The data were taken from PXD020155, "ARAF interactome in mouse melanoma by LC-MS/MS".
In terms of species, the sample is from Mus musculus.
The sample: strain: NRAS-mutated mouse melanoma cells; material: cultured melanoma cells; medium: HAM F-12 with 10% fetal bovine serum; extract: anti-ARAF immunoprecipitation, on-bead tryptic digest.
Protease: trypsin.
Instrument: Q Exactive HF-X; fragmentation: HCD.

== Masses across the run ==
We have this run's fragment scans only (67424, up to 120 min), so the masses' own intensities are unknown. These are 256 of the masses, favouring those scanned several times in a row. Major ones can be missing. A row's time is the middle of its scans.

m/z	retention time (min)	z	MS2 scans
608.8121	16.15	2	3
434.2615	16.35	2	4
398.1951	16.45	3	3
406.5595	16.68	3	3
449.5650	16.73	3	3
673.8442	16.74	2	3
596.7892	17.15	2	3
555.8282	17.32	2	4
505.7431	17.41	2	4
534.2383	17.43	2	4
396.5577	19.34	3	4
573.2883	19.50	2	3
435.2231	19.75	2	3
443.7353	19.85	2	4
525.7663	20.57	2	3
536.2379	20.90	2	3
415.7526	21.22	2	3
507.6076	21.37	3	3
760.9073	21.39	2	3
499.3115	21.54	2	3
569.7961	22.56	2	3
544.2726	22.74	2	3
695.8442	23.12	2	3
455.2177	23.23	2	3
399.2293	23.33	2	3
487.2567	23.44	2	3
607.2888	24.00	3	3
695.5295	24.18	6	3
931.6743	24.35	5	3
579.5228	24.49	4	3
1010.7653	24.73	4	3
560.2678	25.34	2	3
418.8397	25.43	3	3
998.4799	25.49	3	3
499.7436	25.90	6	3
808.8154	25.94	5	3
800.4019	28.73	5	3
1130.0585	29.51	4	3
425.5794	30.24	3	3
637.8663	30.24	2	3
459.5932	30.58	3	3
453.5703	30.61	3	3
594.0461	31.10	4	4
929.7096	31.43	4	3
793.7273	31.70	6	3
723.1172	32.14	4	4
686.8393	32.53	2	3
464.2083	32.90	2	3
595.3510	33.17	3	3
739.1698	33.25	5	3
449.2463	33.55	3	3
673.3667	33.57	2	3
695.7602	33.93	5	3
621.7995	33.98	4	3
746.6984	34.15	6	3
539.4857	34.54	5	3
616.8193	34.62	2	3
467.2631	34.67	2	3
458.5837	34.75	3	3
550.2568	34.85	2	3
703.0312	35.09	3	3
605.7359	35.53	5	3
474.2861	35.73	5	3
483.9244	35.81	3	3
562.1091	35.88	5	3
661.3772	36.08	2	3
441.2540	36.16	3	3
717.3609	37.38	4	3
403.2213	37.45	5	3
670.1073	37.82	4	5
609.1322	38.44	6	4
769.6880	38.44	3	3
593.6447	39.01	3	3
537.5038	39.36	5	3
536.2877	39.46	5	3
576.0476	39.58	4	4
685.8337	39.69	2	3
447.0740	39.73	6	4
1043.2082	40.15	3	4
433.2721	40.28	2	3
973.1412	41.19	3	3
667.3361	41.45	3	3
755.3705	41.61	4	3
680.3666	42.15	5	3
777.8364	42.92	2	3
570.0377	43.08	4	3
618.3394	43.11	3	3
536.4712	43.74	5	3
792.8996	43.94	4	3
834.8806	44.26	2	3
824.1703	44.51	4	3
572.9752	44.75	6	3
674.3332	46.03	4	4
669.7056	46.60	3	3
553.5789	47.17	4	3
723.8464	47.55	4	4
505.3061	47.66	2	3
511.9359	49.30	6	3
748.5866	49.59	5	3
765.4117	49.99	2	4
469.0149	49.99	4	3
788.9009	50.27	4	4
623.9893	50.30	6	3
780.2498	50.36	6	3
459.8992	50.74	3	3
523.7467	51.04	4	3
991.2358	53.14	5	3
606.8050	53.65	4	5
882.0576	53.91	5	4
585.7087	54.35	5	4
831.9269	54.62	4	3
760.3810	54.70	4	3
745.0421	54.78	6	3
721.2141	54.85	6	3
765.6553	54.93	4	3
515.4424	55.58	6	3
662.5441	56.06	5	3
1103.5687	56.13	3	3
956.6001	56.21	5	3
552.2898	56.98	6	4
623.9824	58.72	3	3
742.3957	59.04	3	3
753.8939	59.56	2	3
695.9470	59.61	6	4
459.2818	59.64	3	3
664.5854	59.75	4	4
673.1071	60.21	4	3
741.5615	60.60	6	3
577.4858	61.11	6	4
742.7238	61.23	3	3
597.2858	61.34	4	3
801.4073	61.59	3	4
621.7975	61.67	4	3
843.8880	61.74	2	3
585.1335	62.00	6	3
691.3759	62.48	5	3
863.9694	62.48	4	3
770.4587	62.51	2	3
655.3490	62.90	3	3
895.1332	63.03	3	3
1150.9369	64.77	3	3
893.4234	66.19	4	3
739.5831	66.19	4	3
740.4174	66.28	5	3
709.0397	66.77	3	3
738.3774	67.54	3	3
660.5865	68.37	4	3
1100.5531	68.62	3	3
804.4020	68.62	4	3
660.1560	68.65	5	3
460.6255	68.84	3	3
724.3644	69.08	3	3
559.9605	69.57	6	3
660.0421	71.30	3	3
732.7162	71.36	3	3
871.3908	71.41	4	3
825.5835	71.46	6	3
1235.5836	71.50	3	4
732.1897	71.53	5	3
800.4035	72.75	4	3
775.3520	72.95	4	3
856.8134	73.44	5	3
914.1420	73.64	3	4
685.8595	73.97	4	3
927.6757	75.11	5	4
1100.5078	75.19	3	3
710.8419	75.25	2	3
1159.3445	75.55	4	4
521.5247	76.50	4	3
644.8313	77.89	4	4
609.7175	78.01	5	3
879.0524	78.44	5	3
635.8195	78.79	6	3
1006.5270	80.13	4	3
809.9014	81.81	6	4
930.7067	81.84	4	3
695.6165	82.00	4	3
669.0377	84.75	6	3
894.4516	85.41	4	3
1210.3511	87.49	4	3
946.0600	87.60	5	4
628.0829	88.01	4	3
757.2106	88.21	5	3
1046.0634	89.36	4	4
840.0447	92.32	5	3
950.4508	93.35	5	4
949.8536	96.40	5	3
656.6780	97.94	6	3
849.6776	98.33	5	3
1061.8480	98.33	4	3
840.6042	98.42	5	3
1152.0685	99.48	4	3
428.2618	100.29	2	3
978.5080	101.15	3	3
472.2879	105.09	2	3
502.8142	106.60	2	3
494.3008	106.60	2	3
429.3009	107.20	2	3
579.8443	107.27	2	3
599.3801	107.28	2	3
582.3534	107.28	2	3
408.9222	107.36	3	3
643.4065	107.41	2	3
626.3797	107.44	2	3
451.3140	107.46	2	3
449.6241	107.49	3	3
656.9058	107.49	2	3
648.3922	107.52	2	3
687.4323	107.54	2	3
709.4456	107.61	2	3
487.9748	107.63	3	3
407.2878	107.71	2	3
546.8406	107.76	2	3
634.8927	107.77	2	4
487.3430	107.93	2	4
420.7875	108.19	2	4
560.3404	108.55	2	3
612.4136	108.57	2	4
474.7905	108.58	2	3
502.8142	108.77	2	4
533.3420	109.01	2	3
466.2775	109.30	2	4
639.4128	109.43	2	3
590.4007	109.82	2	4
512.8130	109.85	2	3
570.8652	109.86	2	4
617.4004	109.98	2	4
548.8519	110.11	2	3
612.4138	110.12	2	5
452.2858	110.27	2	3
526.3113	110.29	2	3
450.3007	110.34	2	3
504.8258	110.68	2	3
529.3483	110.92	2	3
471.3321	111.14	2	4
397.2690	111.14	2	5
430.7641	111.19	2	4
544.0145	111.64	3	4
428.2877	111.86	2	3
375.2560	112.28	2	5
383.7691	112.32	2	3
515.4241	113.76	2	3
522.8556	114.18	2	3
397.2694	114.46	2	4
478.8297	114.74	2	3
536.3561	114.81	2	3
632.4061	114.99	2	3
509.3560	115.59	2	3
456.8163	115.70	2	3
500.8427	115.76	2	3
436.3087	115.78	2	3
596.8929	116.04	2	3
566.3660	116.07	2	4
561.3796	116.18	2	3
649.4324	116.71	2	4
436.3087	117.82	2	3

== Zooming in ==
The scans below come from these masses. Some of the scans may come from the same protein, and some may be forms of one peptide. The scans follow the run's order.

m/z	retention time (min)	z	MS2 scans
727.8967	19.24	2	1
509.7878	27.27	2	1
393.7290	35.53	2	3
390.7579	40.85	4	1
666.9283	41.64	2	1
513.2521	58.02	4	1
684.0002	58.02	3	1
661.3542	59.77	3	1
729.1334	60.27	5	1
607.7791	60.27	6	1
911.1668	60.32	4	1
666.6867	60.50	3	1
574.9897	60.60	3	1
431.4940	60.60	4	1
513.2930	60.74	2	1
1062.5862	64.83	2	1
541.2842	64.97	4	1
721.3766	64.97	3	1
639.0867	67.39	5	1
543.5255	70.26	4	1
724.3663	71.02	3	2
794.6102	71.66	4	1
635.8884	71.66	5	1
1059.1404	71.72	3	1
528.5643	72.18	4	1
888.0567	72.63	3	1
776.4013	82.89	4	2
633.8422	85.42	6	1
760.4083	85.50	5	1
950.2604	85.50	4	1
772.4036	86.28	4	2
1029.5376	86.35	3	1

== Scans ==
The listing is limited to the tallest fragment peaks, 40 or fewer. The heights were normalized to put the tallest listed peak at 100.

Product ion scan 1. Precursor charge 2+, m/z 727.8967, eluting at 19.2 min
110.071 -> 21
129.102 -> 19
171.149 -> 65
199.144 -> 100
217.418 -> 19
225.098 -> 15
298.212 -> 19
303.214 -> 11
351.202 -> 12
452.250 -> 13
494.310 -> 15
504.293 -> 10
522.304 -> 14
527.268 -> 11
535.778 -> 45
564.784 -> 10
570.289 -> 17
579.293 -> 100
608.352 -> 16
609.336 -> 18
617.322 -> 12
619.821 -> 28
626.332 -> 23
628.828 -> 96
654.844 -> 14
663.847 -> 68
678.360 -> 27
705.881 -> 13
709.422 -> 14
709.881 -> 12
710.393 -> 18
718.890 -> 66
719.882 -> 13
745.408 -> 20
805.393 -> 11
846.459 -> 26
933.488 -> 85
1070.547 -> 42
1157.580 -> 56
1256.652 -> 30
Leading candidate: VVVSHSTHRTFGK
P(correct): 0.99
Protein: Eukaryotic translation initiation factor 3 subunit M (Eif3m, Q99JX4)
Peak assignments:
110.071 → Imm-H
129.102 → y1-H2O
171.149 → a2
199.144 → b2
225.098 → internal SH
298.212 → b3
351.202 → y3
452.250 → y4
494.310 → a5
504.293 → b5-H2O
522.304 → b5
527.268 → y9-NH3²⁺
535.778 → y9²⁺
570.289 → y10-H2O²⁺
579.293 → y10²⁺
608.352 → y5
609.336 → b6
617.322 → b11-H2O²⁺
619.821 → y11-H2O²⁺
626.332 → b11²⁺
628.828 → y11²⁺
654.844 → b12²⁺
678.360 → y12²⁺
718.890 → parent-H2O²⁺
745.408 → y6
846.459 → y7
933.488 → y8
1070.547 → y9
1157.580 → y10
1256.652 → y11

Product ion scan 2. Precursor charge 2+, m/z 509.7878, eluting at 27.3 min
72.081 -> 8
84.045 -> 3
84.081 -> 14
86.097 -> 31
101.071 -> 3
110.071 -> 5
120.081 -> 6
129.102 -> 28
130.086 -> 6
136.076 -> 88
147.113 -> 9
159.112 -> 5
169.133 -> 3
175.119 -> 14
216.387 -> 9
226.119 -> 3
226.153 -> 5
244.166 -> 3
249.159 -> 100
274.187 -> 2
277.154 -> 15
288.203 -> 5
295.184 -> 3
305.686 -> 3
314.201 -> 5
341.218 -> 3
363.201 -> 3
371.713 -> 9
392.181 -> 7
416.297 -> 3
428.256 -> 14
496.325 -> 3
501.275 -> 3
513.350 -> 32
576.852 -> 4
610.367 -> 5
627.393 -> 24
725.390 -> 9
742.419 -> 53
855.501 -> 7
Leading candidate: YIDNPKLR
P(correct): 0.99
Protein: ATP-dependent RNA helicase DDX1 (Ddx1, Q91VR5)
Peak assignments:
84.081 → Imm-K-NH3
86.097 → Imm-L/I
136.076 → Imm-Y
175.119 → y1
226.153 → internal PK
249.159 → a2
277.154 → b2
288.203 → y2
305.686 → y5-NH3²⁺
314.201 → y5²⁺
363.201 → y6-NH3²⁺
371.713 → y6²⁺
392.181 → b3
416.297 → y3
428.256 → y7²⁺
496.325 → y4-NH3
501.275 → parent-NH3²⁺
513.350 → y4
610.367 → y5-NH3
627.393 → y5
725.390 → y6-NH3
742.419 → y6
855.501 → y7

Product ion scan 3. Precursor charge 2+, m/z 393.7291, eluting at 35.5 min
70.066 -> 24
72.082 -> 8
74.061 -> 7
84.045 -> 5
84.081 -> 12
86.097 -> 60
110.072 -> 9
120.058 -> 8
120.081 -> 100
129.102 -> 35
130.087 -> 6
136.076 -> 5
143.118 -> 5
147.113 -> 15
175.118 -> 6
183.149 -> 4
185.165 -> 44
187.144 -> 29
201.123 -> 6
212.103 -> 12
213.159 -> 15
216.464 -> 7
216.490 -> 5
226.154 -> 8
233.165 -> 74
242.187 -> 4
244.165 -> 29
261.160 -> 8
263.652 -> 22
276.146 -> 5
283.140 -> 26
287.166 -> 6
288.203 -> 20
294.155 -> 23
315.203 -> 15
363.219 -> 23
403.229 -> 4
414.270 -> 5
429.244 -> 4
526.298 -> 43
Leading candidate: FLPNAPK
P(correct): 0.99
Protein: ATP-dependent RNA helicase DDX1 (Ddx1, Q91VR5)
Peak assignments:
70.066 → Imm-P
84.081 → Imm-K-NH3
86.097 → Imm-L/I
120.081 → Imm-F
129.102 → y1-H2O
130.087 → y1-NH3
147.113 → y1
212.103 → internal PN
226.154 → y2-H2O
233.165 → a2
244.165 → y2
261.160 → b2
263.652 → y5²⁺
283.140 → internal PNA
315.203 → y3
429.244 → y4
526.298 → y5

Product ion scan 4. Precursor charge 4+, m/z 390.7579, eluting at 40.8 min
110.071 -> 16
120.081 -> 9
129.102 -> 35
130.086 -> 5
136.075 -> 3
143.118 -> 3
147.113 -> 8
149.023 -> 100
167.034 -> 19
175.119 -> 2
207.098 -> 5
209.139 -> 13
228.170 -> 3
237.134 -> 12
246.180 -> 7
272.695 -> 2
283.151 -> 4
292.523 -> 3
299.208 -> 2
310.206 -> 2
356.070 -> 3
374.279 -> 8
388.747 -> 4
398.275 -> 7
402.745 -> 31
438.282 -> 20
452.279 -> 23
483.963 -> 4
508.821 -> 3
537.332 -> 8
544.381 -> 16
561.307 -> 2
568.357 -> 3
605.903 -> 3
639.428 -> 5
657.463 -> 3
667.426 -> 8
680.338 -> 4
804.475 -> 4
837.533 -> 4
Leading candidate: HVLLRQGVLGIKVK
P(correct): 0.99
Protein: Small ribosomal subunit protein uS3 (Rps3, P62908)
Peak assignments:
110.071 → Imm-H
129.102 → y1-H2O
130.086 → y1-NH3
147.113 → y1
209.139 → a2
228.170 → y2-H2O
237.134 → b2
246.180 → y2
272.695 → y5²⁺
299.208 → internal GIK
310.206 → b5²⁺
374.279 → y3
398.275 → internal GIKV
402.745 → b7²⁺
452.279 → b8²⁺
508.821 → b9²⁺
537.332 → b10²⁺
544.381 → y5
605.903 → y11²⁺
657.463 → y6
804.475 → b7

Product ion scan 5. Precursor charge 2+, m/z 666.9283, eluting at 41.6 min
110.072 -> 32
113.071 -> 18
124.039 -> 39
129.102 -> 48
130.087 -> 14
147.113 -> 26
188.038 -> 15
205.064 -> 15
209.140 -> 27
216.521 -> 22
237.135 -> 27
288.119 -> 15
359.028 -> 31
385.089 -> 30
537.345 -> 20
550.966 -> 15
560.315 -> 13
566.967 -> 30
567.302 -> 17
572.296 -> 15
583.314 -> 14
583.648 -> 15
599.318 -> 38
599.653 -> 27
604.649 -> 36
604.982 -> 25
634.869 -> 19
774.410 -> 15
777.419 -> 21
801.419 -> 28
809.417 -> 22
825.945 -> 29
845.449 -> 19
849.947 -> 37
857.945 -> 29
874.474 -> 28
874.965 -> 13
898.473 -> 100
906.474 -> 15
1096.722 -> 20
Leading candidate: HVLLRQGVLGIK
P(correct): 0.60
Lower-ranked matches: something else (0.40)
Protein: Small ribosomal subunit protein uS3 (Rps3, P62908), if the peptide is right
Peak assignments:
110.072 → Imm-H
129.102 → y1-H2O
130.087 → y1-NH3
147.113 → y1
209.140 → a2
237.135 → b2
1096.722 → y10

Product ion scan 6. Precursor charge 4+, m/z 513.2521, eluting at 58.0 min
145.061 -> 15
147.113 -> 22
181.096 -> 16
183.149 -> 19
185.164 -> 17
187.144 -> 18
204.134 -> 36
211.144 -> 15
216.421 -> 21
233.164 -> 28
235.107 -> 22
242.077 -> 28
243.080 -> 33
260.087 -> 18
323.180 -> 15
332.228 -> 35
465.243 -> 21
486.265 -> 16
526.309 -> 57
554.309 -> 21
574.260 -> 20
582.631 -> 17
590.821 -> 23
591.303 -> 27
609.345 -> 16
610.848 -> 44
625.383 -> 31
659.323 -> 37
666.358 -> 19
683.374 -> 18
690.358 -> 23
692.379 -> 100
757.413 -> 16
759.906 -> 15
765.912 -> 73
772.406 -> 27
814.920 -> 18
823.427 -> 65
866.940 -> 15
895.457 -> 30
Leading candidate: (+42.01)-SMGSDFYLRYYVGHKGK
P(correct): 0.99
Protein: Mago homolog B, exon junction complex core component (Magohb, A0A023T778)
Peak assignments:
145.061 → internal GS
147.113 → y1
204.134 → y2
242.077 → internal GSD-H2O
243.080 → b2-H2O
260.087 → internal GSD
323.180 → internal GHK
332.228 → y3
526.309 → y5
554.309 → y9²⁺
610.848 → y10²⁺
625.383 → y6
692.379 → y11²⁺
765.912 → y12²⁺
814.920 → y13-NH3²⁺
823.427 → y13²⁺
866.940 → y14²⁺
895.457 → y15²⁺

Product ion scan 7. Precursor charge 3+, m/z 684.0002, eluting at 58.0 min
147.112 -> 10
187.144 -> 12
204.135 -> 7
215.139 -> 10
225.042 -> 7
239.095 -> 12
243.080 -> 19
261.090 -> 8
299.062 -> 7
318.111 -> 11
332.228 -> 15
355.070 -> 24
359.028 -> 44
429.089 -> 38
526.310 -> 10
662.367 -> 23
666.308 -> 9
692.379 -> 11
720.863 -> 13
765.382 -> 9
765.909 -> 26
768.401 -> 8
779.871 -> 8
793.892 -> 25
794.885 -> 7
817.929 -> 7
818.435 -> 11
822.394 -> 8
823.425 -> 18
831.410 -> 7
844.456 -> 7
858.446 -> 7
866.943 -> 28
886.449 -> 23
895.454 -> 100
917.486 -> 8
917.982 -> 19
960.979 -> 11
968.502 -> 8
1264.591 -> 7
The same neutral mass as scan 6, in a different charge state and at about the same time. Shared peaks include that scan's y2, y3, y5, y11²⁺, y12²⁺, y13²⁺, y14²⁺ and y15²⁺.
Leading candidate: (+42.01)-SMGSDFYLRYYVGHKGK
P(correct): 0.99
Protein: Mago homolog B, exon junction complex core component (Magohb, A0A023T778)
Peak assignments:
147.112 → y1
204.135 → y2
243.080 → b2-H2O
261.090 → b2
318.111 → b3
332.228 → y3
526.310 → y5
692.379 → y11²⁺
765.909 → y12²⁺
823.425 → y13²⁺
866.943 → y14²⁺
886.449 → y15-H2O²⁺
895.454 → y15²⁺
960.979 → y16²⁺

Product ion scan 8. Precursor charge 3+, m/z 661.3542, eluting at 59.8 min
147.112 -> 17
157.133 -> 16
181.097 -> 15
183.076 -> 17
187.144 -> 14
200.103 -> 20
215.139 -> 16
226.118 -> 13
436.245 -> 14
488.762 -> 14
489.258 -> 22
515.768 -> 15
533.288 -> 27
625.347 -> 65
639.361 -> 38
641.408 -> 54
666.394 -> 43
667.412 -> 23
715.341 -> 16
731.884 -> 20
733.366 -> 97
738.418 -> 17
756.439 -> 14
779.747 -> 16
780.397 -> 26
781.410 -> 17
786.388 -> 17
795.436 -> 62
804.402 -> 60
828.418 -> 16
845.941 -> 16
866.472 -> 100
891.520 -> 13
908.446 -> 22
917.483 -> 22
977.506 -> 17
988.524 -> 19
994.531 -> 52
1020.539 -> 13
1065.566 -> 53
Leading candidate: VATRGLC(+31.99)AIAQAESLRYK
P(correct): 0.35
Lower-ranked matches: something else (0.65)
Protein: Small ribosomal subunit protein uS3 (Rps3, P62908), if the peptide is right
Peak assignments:
147.112 → y1
200.103 → internal AQ
488.762 → y8-H2O²⁺
489.258 → y8-NH3²⁺
533.288 → y9²⁺
625.347 → y11²⁺
666.394 → y5
733.366 → b7
786.388 → b8-H2O
795.436 → y6
804.402 → b8
866.472 → y7
917.483 → b9
977.506 → y8-NH3
988.524 → b10
994.531 → y8
1065.566 → y9

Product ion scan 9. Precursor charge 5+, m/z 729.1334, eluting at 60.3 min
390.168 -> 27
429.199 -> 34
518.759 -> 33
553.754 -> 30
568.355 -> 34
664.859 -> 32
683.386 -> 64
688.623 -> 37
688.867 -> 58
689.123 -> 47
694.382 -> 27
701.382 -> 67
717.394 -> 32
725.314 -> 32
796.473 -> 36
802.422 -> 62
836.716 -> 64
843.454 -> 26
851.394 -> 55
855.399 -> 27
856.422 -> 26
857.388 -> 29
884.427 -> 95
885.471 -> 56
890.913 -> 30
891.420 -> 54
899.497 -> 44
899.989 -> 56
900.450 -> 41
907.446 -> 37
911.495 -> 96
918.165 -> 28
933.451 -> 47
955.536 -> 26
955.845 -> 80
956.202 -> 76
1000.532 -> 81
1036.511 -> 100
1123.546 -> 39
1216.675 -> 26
Leading candidate: SHNKQFDNYGEEFTMHDTIGCYLDIDKGHVK
P(correct): 0.90
Protein: ATP-dependent RNA helicase DDX1 (Ddx1, Q91VR5)
Peak assignments:
429.199 → b7²⁺
568.355 → y5
683.386 → y6
725.314 → b12²⁺
796.473 → y7
836.716 → y22³⁺
857.388 → b7
907.446 → y16²⁺
911.495 → y8

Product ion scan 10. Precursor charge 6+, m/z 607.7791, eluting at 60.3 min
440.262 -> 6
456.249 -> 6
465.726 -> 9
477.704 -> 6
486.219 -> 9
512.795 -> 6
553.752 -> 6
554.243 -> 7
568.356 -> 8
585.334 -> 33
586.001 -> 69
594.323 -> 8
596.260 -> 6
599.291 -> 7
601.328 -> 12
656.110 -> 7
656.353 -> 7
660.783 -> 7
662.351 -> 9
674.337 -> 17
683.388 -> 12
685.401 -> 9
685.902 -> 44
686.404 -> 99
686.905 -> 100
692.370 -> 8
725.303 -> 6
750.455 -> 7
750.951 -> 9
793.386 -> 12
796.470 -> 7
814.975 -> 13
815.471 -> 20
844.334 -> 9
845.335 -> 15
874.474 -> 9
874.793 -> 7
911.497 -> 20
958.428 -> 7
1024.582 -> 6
The same neutral mass as scan 9, at another charge and at about the same time. Shared peaks include that scan's b12²⁺, y5, y6, y7 and y8.
Leading candidate: SHNKQFDNYGEEFTMHDTIGCYLDIDKGHVK
P(correct): 0.90
Protein: ATP-dependent RNA helicase DDX1 (Ddx1, Q91VR5)
Peak assignments:
440.262 → y4
456.249 → y8²⁺
477.704 → b8-NH3²⁺
486.219 → b8²⁺
512.795 → y9²⁺
568.356 → y5
594.323 → y10²⁺
596.260 → b10²⁺
660.783 → b11²⁺
674.337 → y12²⁺
683.388 → y6
725.303 → b12²⁺
796.470 → y7
911.497 → y8
1024.582 → y9

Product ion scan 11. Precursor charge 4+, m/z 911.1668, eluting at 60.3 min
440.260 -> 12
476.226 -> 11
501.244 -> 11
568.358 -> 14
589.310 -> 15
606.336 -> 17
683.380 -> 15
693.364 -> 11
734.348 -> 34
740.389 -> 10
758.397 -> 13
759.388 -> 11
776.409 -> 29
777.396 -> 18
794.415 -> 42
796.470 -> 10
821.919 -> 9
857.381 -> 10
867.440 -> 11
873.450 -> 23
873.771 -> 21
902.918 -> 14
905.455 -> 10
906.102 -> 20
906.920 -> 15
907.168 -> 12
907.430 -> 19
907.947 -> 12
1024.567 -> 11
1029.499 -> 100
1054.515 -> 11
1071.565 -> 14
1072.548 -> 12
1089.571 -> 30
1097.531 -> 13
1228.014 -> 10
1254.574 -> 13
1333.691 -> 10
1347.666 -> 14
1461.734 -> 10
The same neutral mass as scan 10, at another charge and at about the same time. The peaks in common include scan 10's y4, y5, y6, y7 and y9.
Leading candidate: SHNKQFDNYGEEFTMHDTIGCYLDIDKGHVK
P(correct): 0.90
Protein: ATP-dependent RNA helicase DDX1 (Ddx1, Q91VR5)
Peak assignments:
440.260 → y4
568.358 → y5
683.380 → y6
796.470 → y7
857.381 → b7
906.920 → parent-NH3⁴⁺
907.168 → parent-NH3⁴⁺ iso1
1024.567 → y9
1228.014 → b21²⁺
1254.574 → y22²⁺
1347.666 → y12

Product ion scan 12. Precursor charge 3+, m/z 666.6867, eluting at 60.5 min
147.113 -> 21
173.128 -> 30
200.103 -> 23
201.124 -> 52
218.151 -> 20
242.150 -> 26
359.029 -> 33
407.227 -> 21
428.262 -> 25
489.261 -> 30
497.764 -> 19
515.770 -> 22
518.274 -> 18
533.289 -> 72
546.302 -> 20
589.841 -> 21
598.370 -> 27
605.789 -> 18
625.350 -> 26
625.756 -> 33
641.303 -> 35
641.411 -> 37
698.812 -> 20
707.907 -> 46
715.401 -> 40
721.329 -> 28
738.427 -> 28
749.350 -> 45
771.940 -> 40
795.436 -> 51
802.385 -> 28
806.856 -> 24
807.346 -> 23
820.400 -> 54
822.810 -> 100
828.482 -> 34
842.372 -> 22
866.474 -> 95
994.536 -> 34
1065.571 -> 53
Leading candidate: VATRGLC(+47.98)AIAQAESLRYK
P(correct): 0.90
Protein: Small ribosomal subunit protein uS3 (Rps3, P62908)
Peak assignments:
147.113 → y1
173.128 → internal SL-CO
200.103 → internal AQ
201.124 → internal SL
428.262 → b4
489.261 → y8-NH3²⁺
533.289 → y9²⁺
598.370 → b6
625.350 → y11²⁺
795.436 → y6
802.385 → b8-H2O
820.400 → b8
866.474 → y7
994.536 → y8
1065.571 → y9

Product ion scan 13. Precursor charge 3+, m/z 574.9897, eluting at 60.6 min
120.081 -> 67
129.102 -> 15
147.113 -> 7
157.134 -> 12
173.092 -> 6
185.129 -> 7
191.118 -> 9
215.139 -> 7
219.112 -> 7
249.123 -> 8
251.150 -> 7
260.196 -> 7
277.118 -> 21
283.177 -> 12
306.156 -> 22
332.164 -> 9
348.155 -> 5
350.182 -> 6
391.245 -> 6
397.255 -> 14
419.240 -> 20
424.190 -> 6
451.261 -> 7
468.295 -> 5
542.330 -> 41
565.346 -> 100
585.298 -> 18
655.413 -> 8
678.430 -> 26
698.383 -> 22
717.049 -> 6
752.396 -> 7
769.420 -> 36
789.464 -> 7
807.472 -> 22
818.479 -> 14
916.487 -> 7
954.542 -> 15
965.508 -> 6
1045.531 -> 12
Leading candidate: NGKDLGLAFEIPAHIK
P(correct): 0.99
Protein: ATP-dependent RNA helicase DDX1 (Ddx1, Q91VR5)
Peak assignments:
120.081 → Imm-F
129.102 → y1-H2O
147.113 → y1
191.118 → internal AF-CO
219.112 → internal AF
249.123 → internal FE-CO
251.150 → internal HI
260.196 → y2
277.118 → internal FE
283.177 → y5²⁺
306.156 → internal PAH
348.155 → internal AFE
397.255 → y3
419.240 → internal IPAH
468.295 → y4
565.346 → y5
585.298 → b6
678.430 → y6
698.383 → b7
752.396 → b8-NH3
769.420 → b8
789.464 → y7-H2O
807.472 → y7
916.487 → b9
954.542 → y8
1045.531 → b10
Probably co-isolated: ALM(+15.99)YIPQLGK, 2+, precursor 575.32. Ions: b2 185.129, b3 332.164, y5 542.330, y6 655.413, y7 818.479, y8 965.508

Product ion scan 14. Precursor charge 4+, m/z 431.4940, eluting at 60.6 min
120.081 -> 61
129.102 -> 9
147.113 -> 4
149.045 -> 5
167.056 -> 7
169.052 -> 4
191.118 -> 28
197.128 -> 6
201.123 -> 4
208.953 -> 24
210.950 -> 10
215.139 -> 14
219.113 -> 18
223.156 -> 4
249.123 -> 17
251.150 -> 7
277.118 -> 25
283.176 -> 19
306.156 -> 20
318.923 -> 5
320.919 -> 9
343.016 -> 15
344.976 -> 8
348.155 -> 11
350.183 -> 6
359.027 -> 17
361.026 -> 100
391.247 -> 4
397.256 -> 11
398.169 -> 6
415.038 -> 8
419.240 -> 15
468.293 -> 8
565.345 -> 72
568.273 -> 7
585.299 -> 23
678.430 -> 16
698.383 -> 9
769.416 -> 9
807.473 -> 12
The same neutral mass as scan 13, at another charge and at about the same time. The peaks in common include scan 13's b8, y1, y3, y4, y5, y5²⁺, y6 and y7.
Leading candidate: NGKDLGLAFEIPAHIK
P(correct): 0.99
Protein: ATP-dependent RNA helicase DDX1 (Ddx1, Q91VR5)
Peak assignments:
120.081 → Imm-F
129.102 → y1-H2O
147.113 → y1
283.176 → y5²⁺
306.156 → internal PAH
348.155 → internal AFE
397.256 → y3
398.169 → b4-NH3
419.240 → internal IPAH
468.293 → y4
565.345 → y5
568.273 → b6-NH3
585.299 → b6
678.430 → y6
698.383 → b7
769.416 → b8
807.473 → y7

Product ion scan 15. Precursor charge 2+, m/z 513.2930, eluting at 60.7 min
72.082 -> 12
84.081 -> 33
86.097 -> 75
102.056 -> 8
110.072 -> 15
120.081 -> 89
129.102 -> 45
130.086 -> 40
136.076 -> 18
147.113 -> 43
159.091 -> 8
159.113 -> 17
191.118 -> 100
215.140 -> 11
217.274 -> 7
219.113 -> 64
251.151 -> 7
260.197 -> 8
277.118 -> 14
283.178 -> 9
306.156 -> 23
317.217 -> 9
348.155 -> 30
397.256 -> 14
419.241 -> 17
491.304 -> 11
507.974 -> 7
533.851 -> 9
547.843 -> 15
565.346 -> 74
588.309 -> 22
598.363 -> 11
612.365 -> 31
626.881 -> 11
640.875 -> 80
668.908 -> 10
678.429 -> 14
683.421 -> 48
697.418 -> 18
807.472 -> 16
Compared with scan 14, the neutral mass is about 697.38 Da lighter. The peaks in common include scan 14's y1, y3, y5, y5²⁺, y6 and y7.
Leading candidate: AFEIPAHIK
P(correct): 0.99
Protein: ATP-dependent RNA helicase DDX1 (Ddx1, Q91VR5)
Peak assignments:
84.081 → Imm-K-NH3
86.097 → Imm-L/I
102.056 → Imm-E
110.072 → Imm-H
120.081 → Imm-F
129.102 → y1-H2O
130.086 → y1-NH3
147.113 → y1
191.118 → a2
219.113 → b2
251.151 → internal HI
260.197 → y2
277.118 → internal FE
283.178 → y5²⁺
306.156 → internal PAH
348.155 → b3
397.256 → y3
419.241 → internal IPAH
565.346 → y5
678.429 → y6
807.472 → y7

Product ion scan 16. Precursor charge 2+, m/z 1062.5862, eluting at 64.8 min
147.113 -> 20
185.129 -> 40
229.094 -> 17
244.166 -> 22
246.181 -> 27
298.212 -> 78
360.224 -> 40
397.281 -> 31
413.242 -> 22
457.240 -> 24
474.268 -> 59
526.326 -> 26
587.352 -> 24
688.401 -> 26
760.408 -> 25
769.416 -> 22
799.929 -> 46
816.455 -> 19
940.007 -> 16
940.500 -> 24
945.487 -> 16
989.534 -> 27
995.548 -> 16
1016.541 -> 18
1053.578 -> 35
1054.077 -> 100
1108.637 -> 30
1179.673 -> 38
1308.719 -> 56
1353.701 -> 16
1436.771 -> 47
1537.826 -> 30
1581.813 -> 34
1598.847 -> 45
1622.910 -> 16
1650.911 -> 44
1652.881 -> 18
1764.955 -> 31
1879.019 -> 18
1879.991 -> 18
Leading candidate: ALIVEPSRELAEQTLNNVK
P(correct): 0.99
Protein: ATP-dependent RNA helicase DDX1 (Ddx1, Q91VR5)
Peak assignments:
147.113 → y1
185.129 → b2
229.094 → internal NN
246.181 → y2
298.212 → b3
360.224 → y3
397.281 → b4
457.240 → y4-NH3
474.268 → y4
526.326 → b5
587.352 → y5
688.401 → y6
760.408 → b14-H2O²⁺
769.416 → b14²⁺
799.929 → y14²⁺
816.455 → y7
940.007 → b17²⁺
940.500 → b17²⁺ iso1
989.534 → b18²⁺
995.548 → b9
1016.541 → y9
1053.578 → parent-H2O²⁺
1054.077 → parent-NH3²⁺
1108.637 → b10
1179.673 → b11
1308.719 → b12
1436.771 → b13
1537.826 → b14
1581.813 → y14-NH3
1598.847 → y14
1622.910 → a15
1650.911 → b15
1764.955 → b16

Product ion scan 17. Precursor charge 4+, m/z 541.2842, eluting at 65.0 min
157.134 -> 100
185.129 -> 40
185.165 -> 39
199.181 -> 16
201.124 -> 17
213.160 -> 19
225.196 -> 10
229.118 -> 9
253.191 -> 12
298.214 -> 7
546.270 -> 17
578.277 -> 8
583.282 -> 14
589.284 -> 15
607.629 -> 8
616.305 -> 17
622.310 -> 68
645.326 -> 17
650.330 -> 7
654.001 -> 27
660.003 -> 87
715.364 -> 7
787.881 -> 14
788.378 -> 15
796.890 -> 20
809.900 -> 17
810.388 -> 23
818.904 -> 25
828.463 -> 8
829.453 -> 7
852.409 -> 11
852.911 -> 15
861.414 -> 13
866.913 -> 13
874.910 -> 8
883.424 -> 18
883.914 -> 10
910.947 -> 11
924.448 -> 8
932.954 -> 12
Leading candidate: ALIVEPSRELAEQTLNNVK and a calcium ion in place of two protons (+37.947 Da), position not fixed by the fragments
P(correct): 0.40
Lower-ranked matches: something else (0.60)
Protein: ATP-dependent RNA helicase DDX1 (Ddx1, Q91VR5), if the peptide is right
Peak assignments:
157.134 → a2
185.129 → b2
185.165 → internal IV-CO
201.124 → internal VE-CO
213.160 → internal IV
229.118 → internal VE
298.214 → b3
546.270 → y14³⁺
589.284 → y15³⁺
622.310 → y16³⁺
660.003 → y17³⁺
809.900 → y14-H2O²⁺
810.388 → y14-NH3²⁺
818.904 → y14²⁺
874.910 → y15-NH3²⁺
883.424 → y15²⁺
924.448 → y16-NH3²⁺
932.954 → y16²⁺

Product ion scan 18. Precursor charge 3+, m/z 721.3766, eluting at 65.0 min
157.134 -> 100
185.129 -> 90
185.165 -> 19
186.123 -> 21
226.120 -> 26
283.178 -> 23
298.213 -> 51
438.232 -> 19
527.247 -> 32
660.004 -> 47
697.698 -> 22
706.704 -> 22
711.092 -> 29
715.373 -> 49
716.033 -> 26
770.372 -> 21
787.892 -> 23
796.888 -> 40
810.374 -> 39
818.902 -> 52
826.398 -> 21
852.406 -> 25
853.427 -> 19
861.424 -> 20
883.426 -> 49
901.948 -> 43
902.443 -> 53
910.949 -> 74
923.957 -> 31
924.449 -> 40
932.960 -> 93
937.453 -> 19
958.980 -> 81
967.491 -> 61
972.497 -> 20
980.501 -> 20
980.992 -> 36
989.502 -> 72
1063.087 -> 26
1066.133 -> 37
Leading candidate: ALIVEPSRELAEQTLNNVK + a calcium ion in place of two protons (+37.947 Da) (site open)
P(correct): 0.40
Lower-ranked matches: something else (0.60)
Protein: ATP-dependent RNA helicase DDX1 (Ddx1, Q91VR5), if the peptide is right
Peak assignments:
157.134 → a2
185.129 → b2
298.213 → b3
660.004 → y17³⁺
697.698 → y18³⁺
715.373 → parent-H2O³⁺
770.372 → y13²⁺
818.902 → y14²⁺
883.426 → y15²⁺
901.948 → b16²⁺
902.443 → b16²⁺ iso1
923.957 → y16-H2O²⁺
924.449 → y16-NH3²⁺
932.960 → y16²⁺
958.980 → b17²⁺
980.501 → y17-H2O²⁺
980.992 → y17-NH3²⁺
989.502 → y17²⁺

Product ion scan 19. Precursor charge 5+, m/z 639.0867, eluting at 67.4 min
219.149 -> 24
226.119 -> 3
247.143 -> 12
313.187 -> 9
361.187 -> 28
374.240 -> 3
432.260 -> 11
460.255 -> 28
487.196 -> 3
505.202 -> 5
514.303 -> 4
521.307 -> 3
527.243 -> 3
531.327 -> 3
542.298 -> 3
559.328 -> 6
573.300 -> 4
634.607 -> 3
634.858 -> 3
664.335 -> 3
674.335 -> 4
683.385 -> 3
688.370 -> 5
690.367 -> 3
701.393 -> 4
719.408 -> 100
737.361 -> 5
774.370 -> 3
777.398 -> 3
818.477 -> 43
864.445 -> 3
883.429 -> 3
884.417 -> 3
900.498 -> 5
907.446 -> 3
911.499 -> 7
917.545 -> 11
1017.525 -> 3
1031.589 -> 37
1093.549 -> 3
Relative to scan 9, this peptide measures about 450.23 Da lighter. Shared peaks include that scan's y6, y8 and y16²⁺.
Leading candidate: QFDNYGEEFTM(+15.99)HDTIGCYLDIDKGHVK
P(correct): 0.60
Lower-ranked matches: something else (0.40)
Protein: ATP-dependent RNA helicase DDX1 (Ddx1, Q91VR5), if the peptide is right
Peak assignments:
487.196 → b4-H2O
505.202 → b4
674.335 → y12²⁺
683.385 → y6
907.446 → y16²⁺
911.499 → y8

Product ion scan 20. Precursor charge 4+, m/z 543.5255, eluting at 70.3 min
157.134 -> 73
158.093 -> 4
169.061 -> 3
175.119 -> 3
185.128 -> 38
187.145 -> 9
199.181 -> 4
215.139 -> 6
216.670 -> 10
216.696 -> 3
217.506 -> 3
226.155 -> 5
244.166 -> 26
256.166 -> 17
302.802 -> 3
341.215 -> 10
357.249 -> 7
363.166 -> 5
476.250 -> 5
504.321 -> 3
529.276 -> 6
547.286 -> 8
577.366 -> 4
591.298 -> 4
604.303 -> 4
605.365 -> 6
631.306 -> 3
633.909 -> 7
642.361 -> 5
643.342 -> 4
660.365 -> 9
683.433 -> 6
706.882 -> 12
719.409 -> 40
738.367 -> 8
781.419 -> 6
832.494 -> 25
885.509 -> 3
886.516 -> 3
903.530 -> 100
Leading candidate: NAELKFNFGEEEFKFPPK
P(correct): 0.60
Lower-ranked matches: something else (0.40)
Protein: ATP-dependent RNA helicase DDX1 (Ddx1, Q91VR5), if the peptide is right
Peak assignments:
158.093 → a2
169.061 → b2-NH3
226.155 → y2-H2O
244.166 → y2
341.215 → y3
604.303 → y10²⁺
631.306 → b11-H2O²⁺

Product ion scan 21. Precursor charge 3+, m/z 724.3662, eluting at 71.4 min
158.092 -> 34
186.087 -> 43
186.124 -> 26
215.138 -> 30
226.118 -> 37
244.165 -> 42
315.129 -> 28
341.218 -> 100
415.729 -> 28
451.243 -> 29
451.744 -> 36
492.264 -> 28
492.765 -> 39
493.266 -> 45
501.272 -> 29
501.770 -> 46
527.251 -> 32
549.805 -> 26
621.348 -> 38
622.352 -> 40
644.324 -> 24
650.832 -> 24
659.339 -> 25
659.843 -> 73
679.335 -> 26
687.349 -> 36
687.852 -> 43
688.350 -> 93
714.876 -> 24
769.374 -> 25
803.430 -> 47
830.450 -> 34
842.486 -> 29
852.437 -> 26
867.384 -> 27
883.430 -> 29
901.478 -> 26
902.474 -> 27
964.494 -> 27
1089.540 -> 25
Leading candidate: NAELKFNFGEEEFKFPPK
P(correct): 0.90
Protein: ATP-dependent RNA helicase DDX1 (Ddx1, Q91VR5)
Peak assignments:
158.092 → a2
186.087 → b2
244.165 → y2
315.129 → b3
341.218 → y3
964.494 → b8

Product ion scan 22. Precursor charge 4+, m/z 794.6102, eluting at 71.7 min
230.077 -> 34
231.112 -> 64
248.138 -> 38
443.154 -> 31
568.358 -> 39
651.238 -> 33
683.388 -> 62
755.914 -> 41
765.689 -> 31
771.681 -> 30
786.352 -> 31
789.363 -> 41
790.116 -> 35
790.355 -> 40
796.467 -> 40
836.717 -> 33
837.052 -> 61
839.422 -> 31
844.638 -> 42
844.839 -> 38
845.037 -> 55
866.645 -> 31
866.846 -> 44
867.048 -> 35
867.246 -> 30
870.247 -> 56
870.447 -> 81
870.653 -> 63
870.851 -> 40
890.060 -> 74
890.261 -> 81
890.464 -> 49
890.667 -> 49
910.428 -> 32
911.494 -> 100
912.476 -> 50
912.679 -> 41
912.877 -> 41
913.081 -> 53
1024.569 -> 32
Compared with scan 9, the neutral mass is about 466.22 Da lighter. Shared peaks include scan 9's y5, y6, y7, y8 and y22³⁺.
Leading candidate: QFDNYGEEFTMHDTIGCYLDIDKGHVK
P(correct): 0.60
Lower-ranked matches: something else (0.40)
Protein: ATP-dependent RNA helicase DDX1 (Ddx1, Q91VR5), if the peptide is right
Peak assignments:
248.138 → a2
568.358 → y5
651.238 → b5-NH3
683.388 → y6
790.116 → parent-H2O⁴⁺
790.355 → parent-NH3⁴⁺
796.467 → y7
836.717 → y22³⁺
837.052 → y22³⁺ iso1
911.494 → y8
1024.569 → y9

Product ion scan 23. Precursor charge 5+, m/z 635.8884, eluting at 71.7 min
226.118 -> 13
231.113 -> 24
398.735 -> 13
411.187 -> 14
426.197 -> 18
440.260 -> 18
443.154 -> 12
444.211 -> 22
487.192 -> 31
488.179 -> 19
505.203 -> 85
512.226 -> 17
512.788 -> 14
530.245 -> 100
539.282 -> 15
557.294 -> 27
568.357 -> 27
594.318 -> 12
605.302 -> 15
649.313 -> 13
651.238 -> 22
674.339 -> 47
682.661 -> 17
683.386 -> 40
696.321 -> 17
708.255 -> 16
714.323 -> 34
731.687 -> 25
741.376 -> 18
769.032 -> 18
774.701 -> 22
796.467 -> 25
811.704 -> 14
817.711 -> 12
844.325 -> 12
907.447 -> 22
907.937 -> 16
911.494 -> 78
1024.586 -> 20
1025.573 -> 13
Against scan 9, the neutral mass is about 466.23 Da lighter. Shared peaks include that scan's y5, y6, y7, y8 and y16²⁺.
Leading candidate: QFDNYGEEFTMHDTIGCYLDIDKGHVK
P(correct): 0.99
Protein: ATP-dependent RNA helicase DDX1 (Ddx1, Q91VR5)
Peak assignments:
398.735 → y7²⁺
440.260 → y4
487.192 → b4-H2O
488.179 → b4-NH3
505.203 → b4
512.788 → y9²⁺
568.357 → y5
594.318 → y10²⁺
605.302 → y16³⁺
651.238 → b5-NH3
674.339 → y12²⁺
682.661 → y18³⁺
683.386 → y6
708.255 → b6-NH3
731.687 → y19³⁺
774.701 → y20³⁺
796.467 → y7
817.711 → y21³⁺
907.447 → y16²⁺
911.494 → y8
1024.586 → y9

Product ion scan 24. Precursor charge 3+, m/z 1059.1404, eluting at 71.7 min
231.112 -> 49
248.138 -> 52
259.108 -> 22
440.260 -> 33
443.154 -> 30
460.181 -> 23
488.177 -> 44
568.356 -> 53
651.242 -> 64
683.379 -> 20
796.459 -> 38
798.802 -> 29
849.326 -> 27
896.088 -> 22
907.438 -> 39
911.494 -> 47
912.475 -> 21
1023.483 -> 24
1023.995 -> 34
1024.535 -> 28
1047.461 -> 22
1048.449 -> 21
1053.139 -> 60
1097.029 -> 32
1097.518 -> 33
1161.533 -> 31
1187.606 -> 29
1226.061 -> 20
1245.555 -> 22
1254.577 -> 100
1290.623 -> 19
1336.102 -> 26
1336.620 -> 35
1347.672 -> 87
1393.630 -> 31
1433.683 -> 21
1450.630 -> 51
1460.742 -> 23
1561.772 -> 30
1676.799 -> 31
The same neutral mass as scan 23, in a different charge state and at about the same time. Recurring here: that scan's y4, y5, y6, y7, y8 and y16²⁺.
Leading candidate: QFDNYGEEFTMHDTIGCYLDIDKGHVK
P(correct): 0.99
Protein: ATP-dependent RNA helicase DDX1 (Ddx1, Q91VR5)
Peak assignments:
248.138 → a2
259.108 → b2-NH3
440.260 → y4
488.177 → b4-NH3
568.356 → y5
651.242 → b5-NH3
683.379 → y6
796.459 → y7
798.802 → b13-H2O²⁺
849.326 → b14-H2O²⁺
907.438 → y16²⁺
911.494 → y8
1023.483 → y18²⁺
1053.139 → parent-H2O³⁺
1097.029 → y19²⁺
1161.533 → y20²⁺
1226.061 → y21²⁺
1245.555 → y22-H2O²⁺
1254.577 → y22²⁺
1290.623 → y11
1336.102 → y23²⁺
1347.672 → y12
1450.630 → y25²⁺
1460.742 → y13
1561.772 → y14
1676.799 → y15

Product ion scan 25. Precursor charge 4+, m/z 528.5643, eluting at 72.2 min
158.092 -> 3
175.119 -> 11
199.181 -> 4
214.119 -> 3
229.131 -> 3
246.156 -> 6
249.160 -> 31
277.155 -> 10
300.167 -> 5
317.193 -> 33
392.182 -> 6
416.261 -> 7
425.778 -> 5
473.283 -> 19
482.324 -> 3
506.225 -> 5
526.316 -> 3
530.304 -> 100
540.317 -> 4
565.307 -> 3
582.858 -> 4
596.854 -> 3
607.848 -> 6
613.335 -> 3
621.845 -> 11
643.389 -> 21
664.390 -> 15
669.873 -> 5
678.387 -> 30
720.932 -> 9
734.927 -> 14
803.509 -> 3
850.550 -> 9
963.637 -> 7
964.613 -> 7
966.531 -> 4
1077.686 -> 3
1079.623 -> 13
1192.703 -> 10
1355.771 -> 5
Relative to scan 2, the neutral mass is about 1092.67 Da heavier. Shared peaks include scan 2's b2, b3 and y1.
Leading candidate: YIDNPKLRELLIIGGVAAR
P(correct): 0.99
Protein: ATP-dependent RNA helicase DDX1 (Ddx1, Q91VR5)
Peak assignments:
158.092 → y1-NH3
175.119 → y1
214.119 → internal GGV
229.131 → y2-NH3
246.156 → y2
249.160 → a2
277.155 → b2
300.167 → y3-NH3
317.193 → y3
392.182 → b3
416.261 → y4
473.283 → y5
506.225 → b4
530.304 → y6
565.307 → b9²⁺
613.335 → b10-NH3²⁺
621.845 → b10²⁺
643.389 → y7
669.873 → b11-NH3²⁺
678.387 → b11²⁺
734.927 → b12²⁺
803.509 → y15²⁺
1355.771 → b11

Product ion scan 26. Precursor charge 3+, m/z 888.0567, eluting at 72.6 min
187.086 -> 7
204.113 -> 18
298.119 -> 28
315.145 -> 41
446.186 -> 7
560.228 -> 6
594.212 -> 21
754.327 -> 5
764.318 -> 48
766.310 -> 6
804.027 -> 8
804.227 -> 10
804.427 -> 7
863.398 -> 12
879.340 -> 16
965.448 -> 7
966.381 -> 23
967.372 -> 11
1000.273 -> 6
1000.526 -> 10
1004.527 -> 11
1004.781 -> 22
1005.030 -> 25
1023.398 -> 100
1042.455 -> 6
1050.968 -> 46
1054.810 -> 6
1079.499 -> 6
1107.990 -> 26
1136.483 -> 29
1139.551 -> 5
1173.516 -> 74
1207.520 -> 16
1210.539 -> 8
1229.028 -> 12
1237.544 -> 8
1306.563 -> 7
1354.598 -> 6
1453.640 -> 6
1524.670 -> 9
Leading candidate: WQMNPYDRGSAFAIGSDGLCCQSR
P(correct): 0.90
Protein: ATP-dependent RNA helicase DDX1 (Ddx1, Q91VR5)
Peak assignments:
298.119 → b2-NH3
315.145 → b2
446.186 → b3
560.228 → b4
754.327 → b13-NH3²⁺
1306.563 → b11
1453.640 → b12
1524.670 → b13

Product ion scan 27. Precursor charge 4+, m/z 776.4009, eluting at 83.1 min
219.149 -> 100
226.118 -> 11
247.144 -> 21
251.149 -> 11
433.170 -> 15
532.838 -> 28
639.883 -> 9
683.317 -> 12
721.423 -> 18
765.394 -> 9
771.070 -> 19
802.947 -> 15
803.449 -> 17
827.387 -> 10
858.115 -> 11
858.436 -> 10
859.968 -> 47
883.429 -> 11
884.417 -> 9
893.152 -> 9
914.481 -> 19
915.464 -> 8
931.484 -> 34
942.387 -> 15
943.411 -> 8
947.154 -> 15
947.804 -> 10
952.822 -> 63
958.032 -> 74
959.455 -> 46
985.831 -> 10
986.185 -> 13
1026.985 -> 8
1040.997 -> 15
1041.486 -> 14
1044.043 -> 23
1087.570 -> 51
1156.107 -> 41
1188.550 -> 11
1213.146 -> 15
Leading candidate: FVDGLM(+15.99)IHSGDPVNYYVDTAVRHVLLR
P(correct): 0.90
Protein: Small ribosomal subunit protein uS3 (Rps3, P62908)
Peak assignments:
219.149 → a2
247.144 → b2
251.149 → internal IH
532.838 → y9²⁺
639.883 → y11²⁺
721.423 → y12²⁺
771.070 → y20³⁺
802.947 → y13²⁺
803.449 → y13²⁺ iso1
859.968 → y14²⁺
914.481 → y24³⁺
952.822 → y25³⁺
958.032 → y16²⁺
985.831 → y26³⁺
1044.043 → y18²⁺
1087.570 → y19²⁺
1156.107 → y20²⁺
1188.550 → b11

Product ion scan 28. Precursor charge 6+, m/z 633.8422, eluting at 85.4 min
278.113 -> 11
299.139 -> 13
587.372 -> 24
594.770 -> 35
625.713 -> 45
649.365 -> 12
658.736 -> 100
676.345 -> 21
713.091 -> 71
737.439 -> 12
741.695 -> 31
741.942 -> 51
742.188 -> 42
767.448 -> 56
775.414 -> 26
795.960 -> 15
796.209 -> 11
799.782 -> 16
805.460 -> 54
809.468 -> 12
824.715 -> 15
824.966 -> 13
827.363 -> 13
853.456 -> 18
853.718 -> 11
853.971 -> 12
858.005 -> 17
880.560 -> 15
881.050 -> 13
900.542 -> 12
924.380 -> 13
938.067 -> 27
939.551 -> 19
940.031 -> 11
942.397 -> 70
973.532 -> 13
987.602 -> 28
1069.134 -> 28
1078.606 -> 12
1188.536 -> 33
Against scan 27, the neutral mass is about 695.44 Da heavier. Shared peaks include scan 27's b11. Moved by the same mass, divided by the ion's charge: scan 27's y9²⁺ to 880.560 (y16²⁺ here), y11²⁺ to 987.602 (y18²⁺ here), y12²⁺ to 1069.134 (y19²⁺ here).
Leading candidate: FVDGLM(+15.99)IHSGDPVNYYVDTAVRHVLLRQGVLGIK
P(correct): 0.60
Lower-ranked matches: something else (0.40)
Protein: Small ribosomal subunit protein uS3 (Rps3, P62908), if the peptide is right
Peak assignments:
278.113 → internal NY
587.372 → y16³⁺
594.770 → b11²⁺
625.713 → y17³⁺
658.736 → y18³⁺
713.091 → y19³⁺
767.448 → y20³⁺
805.460 → y21³⁺
880.560 → y16²⁺
938.067 → y17²⁺
987.602 → y18²⁺
1069.134 → y19²⁺
1188.536 → b11

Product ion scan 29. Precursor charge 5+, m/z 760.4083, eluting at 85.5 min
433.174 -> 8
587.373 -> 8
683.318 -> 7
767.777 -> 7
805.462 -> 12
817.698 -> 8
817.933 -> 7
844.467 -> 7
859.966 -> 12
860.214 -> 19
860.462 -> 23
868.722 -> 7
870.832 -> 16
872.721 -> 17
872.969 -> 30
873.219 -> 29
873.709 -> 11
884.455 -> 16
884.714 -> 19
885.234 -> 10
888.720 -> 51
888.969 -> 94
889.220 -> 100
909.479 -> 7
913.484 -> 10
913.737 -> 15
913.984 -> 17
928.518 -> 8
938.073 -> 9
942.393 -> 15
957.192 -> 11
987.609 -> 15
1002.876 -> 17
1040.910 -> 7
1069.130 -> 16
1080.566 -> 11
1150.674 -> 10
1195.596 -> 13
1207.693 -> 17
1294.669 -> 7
Against scan 27, the neutral mass is about 695.43 Da heavier. Moved by the same mass, divided by the ion's charge: that scan's y11²⁺ to 987.609 (y18²⁺ here), y12²⁺ to 1069.130 (y19²⁺ here), y13²⁺ to 1150.674 (y20²⁺ here), y14²⁺ to 1207.693 (y21²⁺ here), y20³⁺ to 1002.876 (y27³⁺ here).
Leading candidate: FVDGLM(+15.99)IHSGDPVNYYVDTAVRHVLLRQGVLGIK
P(correct): 0.90
Protein: Small ribosomal subunit protein uS3 (Rps3, P62908)
Peak assignments:
587.373 → y16³⁺
805.462 → y21³⁺
870.832 → y23³⁺
938.073 → y17²⁺
957.192 → y26³⁺
987.609 → y18²⁺
1002.876 → y27³⁺
1069.130 → y19²⁺
1150.674 → y20²⁺
1207.693 → y21²⁺

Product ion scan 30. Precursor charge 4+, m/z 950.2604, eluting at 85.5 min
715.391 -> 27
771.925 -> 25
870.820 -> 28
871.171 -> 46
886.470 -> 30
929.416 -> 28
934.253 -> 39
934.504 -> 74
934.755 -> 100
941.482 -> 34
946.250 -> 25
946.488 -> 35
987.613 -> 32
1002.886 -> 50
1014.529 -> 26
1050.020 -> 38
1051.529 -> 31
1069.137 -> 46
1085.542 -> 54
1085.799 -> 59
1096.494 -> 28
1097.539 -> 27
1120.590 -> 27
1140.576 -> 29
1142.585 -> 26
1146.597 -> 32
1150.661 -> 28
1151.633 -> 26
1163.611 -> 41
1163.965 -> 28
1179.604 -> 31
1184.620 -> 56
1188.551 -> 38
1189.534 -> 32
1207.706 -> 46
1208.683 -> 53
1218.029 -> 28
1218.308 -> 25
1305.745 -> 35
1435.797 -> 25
Same neutral mass as scan 29, at another charge and at about the same time. Shared peaks include that scan's y18²⁺, y19²⁺, y20²⁺, y21²⁺, y23³⁺ and y27³⁺.
Leading candidate: FVDGLM(+15.99)IHSGDPVNYYVDTAVRHVLLRQGVLGIK
P(correct): 0.60
Lower-ranked matches: something else (0.40)
Protein: Small ribosomal subunit protein uS3 (Rps3, P62908), if the peptide is right
Peak assignments:
870.820 → y23³⁺
987.613 → y18²⁺
1002.886 → y27³⁺
1069.137 → y19²⁺
1150.661 → y20²⁺
1184.620 → y32³⁺
1188.551 → b11
1207.706 → y21²⁺
1305.745 → y23²⁺

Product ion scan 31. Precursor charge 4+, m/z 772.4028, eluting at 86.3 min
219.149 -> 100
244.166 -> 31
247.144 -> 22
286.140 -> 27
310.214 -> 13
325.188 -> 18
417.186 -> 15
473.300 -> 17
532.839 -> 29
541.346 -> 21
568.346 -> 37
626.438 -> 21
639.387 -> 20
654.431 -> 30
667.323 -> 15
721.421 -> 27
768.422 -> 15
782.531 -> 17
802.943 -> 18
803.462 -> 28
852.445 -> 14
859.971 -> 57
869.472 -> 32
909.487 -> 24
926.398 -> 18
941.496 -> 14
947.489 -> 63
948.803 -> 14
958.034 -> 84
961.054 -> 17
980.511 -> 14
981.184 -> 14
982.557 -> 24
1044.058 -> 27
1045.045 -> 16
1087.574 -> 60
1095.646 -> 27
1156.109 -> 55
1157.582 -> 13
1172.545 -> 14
Compared with scan 27, the neutral mass is about 15.99 Da lighter. Shared peaks include scan 27's y9²⁺, y12²⁺, y13²⁺, y14²⁺, y16²⁺, y18²⁺, y19²⁺ and y20²⁺. Moved by the same mass, divided by the ion's charge: scan 27's b11 to 1172.545, y25³⁺ to 947.489, y26³⁺ to 980.511.
Leading candidate: FVDGLMIHSGDPVNYYVDTAVRHVLLR
P(correct): 0.90
Protein: Small ribosomal subunit protein uS3 (Rps3, P62908)
Peak assignments:
219.149 → a2
247.144 → b2
286.140 → internal DGL
532.839 → y9²⁺
721.421 → y12²⁺
802.943 → y13²⁺
852.445 → y22³⁺
859.971 → y14²⁺
947.489 → y25³⁺
958.034 → y16²⁺
980.511 → y26³⁺
1044.058 → y18²⁺
1087.574 → y19²⁺
1156.109 → y20²⁺
1172.545 → b11

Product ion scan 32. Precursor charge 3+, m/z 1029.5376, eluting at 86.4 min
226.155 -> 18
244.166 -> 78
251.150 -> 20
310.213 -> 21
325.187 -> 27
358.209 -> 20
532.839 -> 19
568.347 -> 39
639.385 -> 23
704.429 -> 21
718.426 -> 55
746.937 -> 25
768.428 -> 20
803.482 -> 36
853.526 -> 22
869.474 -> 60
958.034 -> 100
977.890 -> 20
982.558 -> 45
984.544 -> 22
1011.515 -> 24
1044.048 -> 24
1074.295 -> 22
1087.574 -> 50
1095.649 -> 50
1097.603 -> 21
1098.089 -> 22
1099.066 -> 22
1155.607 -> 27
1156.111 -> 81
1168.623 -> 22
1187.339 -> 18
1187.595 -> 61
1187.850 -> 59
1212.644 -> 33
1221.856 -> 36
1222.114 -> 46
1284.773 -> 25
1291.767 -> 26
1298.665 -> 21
The same neutral mass as scan 31, in a different charge state and at about the same time. Shared peaks include scan 31's y9²⁺, y16²⁺, y18²⁺, y19²⁺ and y20²⁺.
Leading candidate: FVDGLMIHSGDPVNYYVDTAVRHVLLR
P(correct): 0.60
Lower-ranked matches: something else (0.40)
Protein: Small ribosomal subunit protein uS3 (Rps3, P62908), if the peptide is right
Peak assignments:
532.839 → y9²⁺
958.034 → y16²⁺
1044.048 → y18²⁺
1087.574 → y19²⁺
1156.111 → y20²⁺
1212.644 → y21²⁺

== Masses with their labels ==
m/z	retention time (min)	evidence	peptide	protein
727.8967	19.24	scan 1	VVVSHSTHRTFGK	Eif3m
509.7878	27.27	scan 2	YIDNPKLR	Ddx1
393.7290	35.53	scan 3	FLPNAPK	Ddx1
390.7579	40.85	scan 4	HVLLRQGVLGIKVK	Rps3
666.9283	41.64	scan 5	HVLLRQGVLGIK (uncertain)	Rps3, if the peptide is right
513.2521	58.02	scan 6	(+42.01)-SMGSDFYLRYYVGHKGK	Magohb
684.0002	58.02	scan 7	(+42.01)-SMGSDFYLRYYVGHKGK	Magohb
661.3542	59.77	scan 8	VATRGLC(+31.99)AIAQAESLRYK (only a guess)	Rps3, if the peptide is right
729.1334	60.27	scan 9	SHNKQFDNYGEEFTMHDTIGCYLDIDKGHVK	Ddx1
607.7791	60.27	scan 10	SHNKQFDNYGEEFTMHDTIGCYLDIDKGHVK	Ddx1
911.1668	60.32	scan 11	SHNKQFDNYGEEFTMHDTIGCYLDIDKGHVK	Ddx1
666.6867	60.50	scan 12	VATRGLC(+47.98)AIAQAESLRYK	Rps3
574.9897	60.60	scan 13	NGKDLGLAFEIPAHIK	Ddx1
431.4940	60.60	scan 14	NGKDLGLAFEIPAHIK	Ddx1
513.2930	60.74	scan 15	AFEIPAHIK	Ddx1
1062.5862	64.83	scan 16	ALIVEPSRELAEQTLNNVK	Ddx1
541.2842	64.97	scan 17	ALIVEPSRELAEQTLNNVK with a calcium ion in place of two protons (+37.947 Da) (unlocalised) (only a guess)	Ddx1, if the peptide is right
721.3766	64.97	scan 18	ALIVEPSRELAEQTLNNVK plus a calcium ion in place of two protons (+37.947 Da), site not determined (only a guess)	Ddx1, if the peptide is right
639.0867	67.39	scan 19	QFDNYGEEFTM(+15.99)HDTIGCYLDIDKGHVK (uncertain)	Ddx1, if the peptide is right
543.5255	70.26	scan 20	NAELKFNFGEEEFKFPPK (uncertain)	Ddx1, if the peptide is right
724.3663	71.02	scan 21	NAELKFNFGEEEFKFPPK	Ddx1
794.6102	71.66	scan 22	QFDNYGEEFTMHDTIGCYLDIDKGHVK (uncertain)	Ddx1, if the peptide is right
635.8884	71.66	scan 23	QFDNYGEEFTMHDTIGCYLDIDKGHVK	Ddx1
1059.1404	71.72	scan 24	QFDNYGEEFTMHDTIGCYLDIDKGHVK	Ddx1
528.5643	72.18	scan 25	YIDNPKLRELLIIGGVAAR	Ddx1
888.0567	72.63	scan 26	WQMNPYDRGSAFAIGSDGLCCQSR	Ddx1
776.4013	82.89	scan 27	FVDGLM(+15.99)IHSGDPVNYYVDTAVRHVLLR	Rps3
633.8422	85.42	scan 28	FVDGLM(+15.99)IHSGDPVNYYVDTAVRHVLLRQGVLGIK (uncertain)	Rps3, if the peptide is right
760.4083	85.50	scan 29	FVDGLM(+15.99)IHSGDPVNYYVDTAVRHVLLRQGVLGIK	Rps3
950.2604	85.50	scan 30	FVDGLM(+15.99)IHSGDPVNYYVDTAVRHVLLRQGVLGIK (uncertain)	Rps3, if the peptide is right
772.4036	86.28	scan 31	FVDGLMIHSGDPVNYYVDTAVRHVLLR	Rps3
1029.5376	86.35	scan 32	FVDGLMIHSGDPVNYYVDTAVRHVLLR (uncertain)	Rps3, if the peptide is right

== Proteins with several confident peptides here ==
- Scans 2, 3, 9, 10, 11, 13, 14, 15, 16, 21, 23, 24, 25 and 26: 10 peptides of ATP-dependent RNA helicase DDX1 (Ddx1, Q91VR5). These scans cover residues 91-114, 174-204, 208-223, 235-252, 282-307 and 312-330 of its 740 residues. Scans 17, 18, 19, 20 and 22 may belong here too.
- Scans 4, 12, 27, 29 and 31: 4 peptides of Small ribosomal subunit protein uS3 (Rps3, P62908). These scans cover residues 91-108 and 152-187 of its 243 residues. Scans 5, 8, 28, 30 and 32 may belong here too.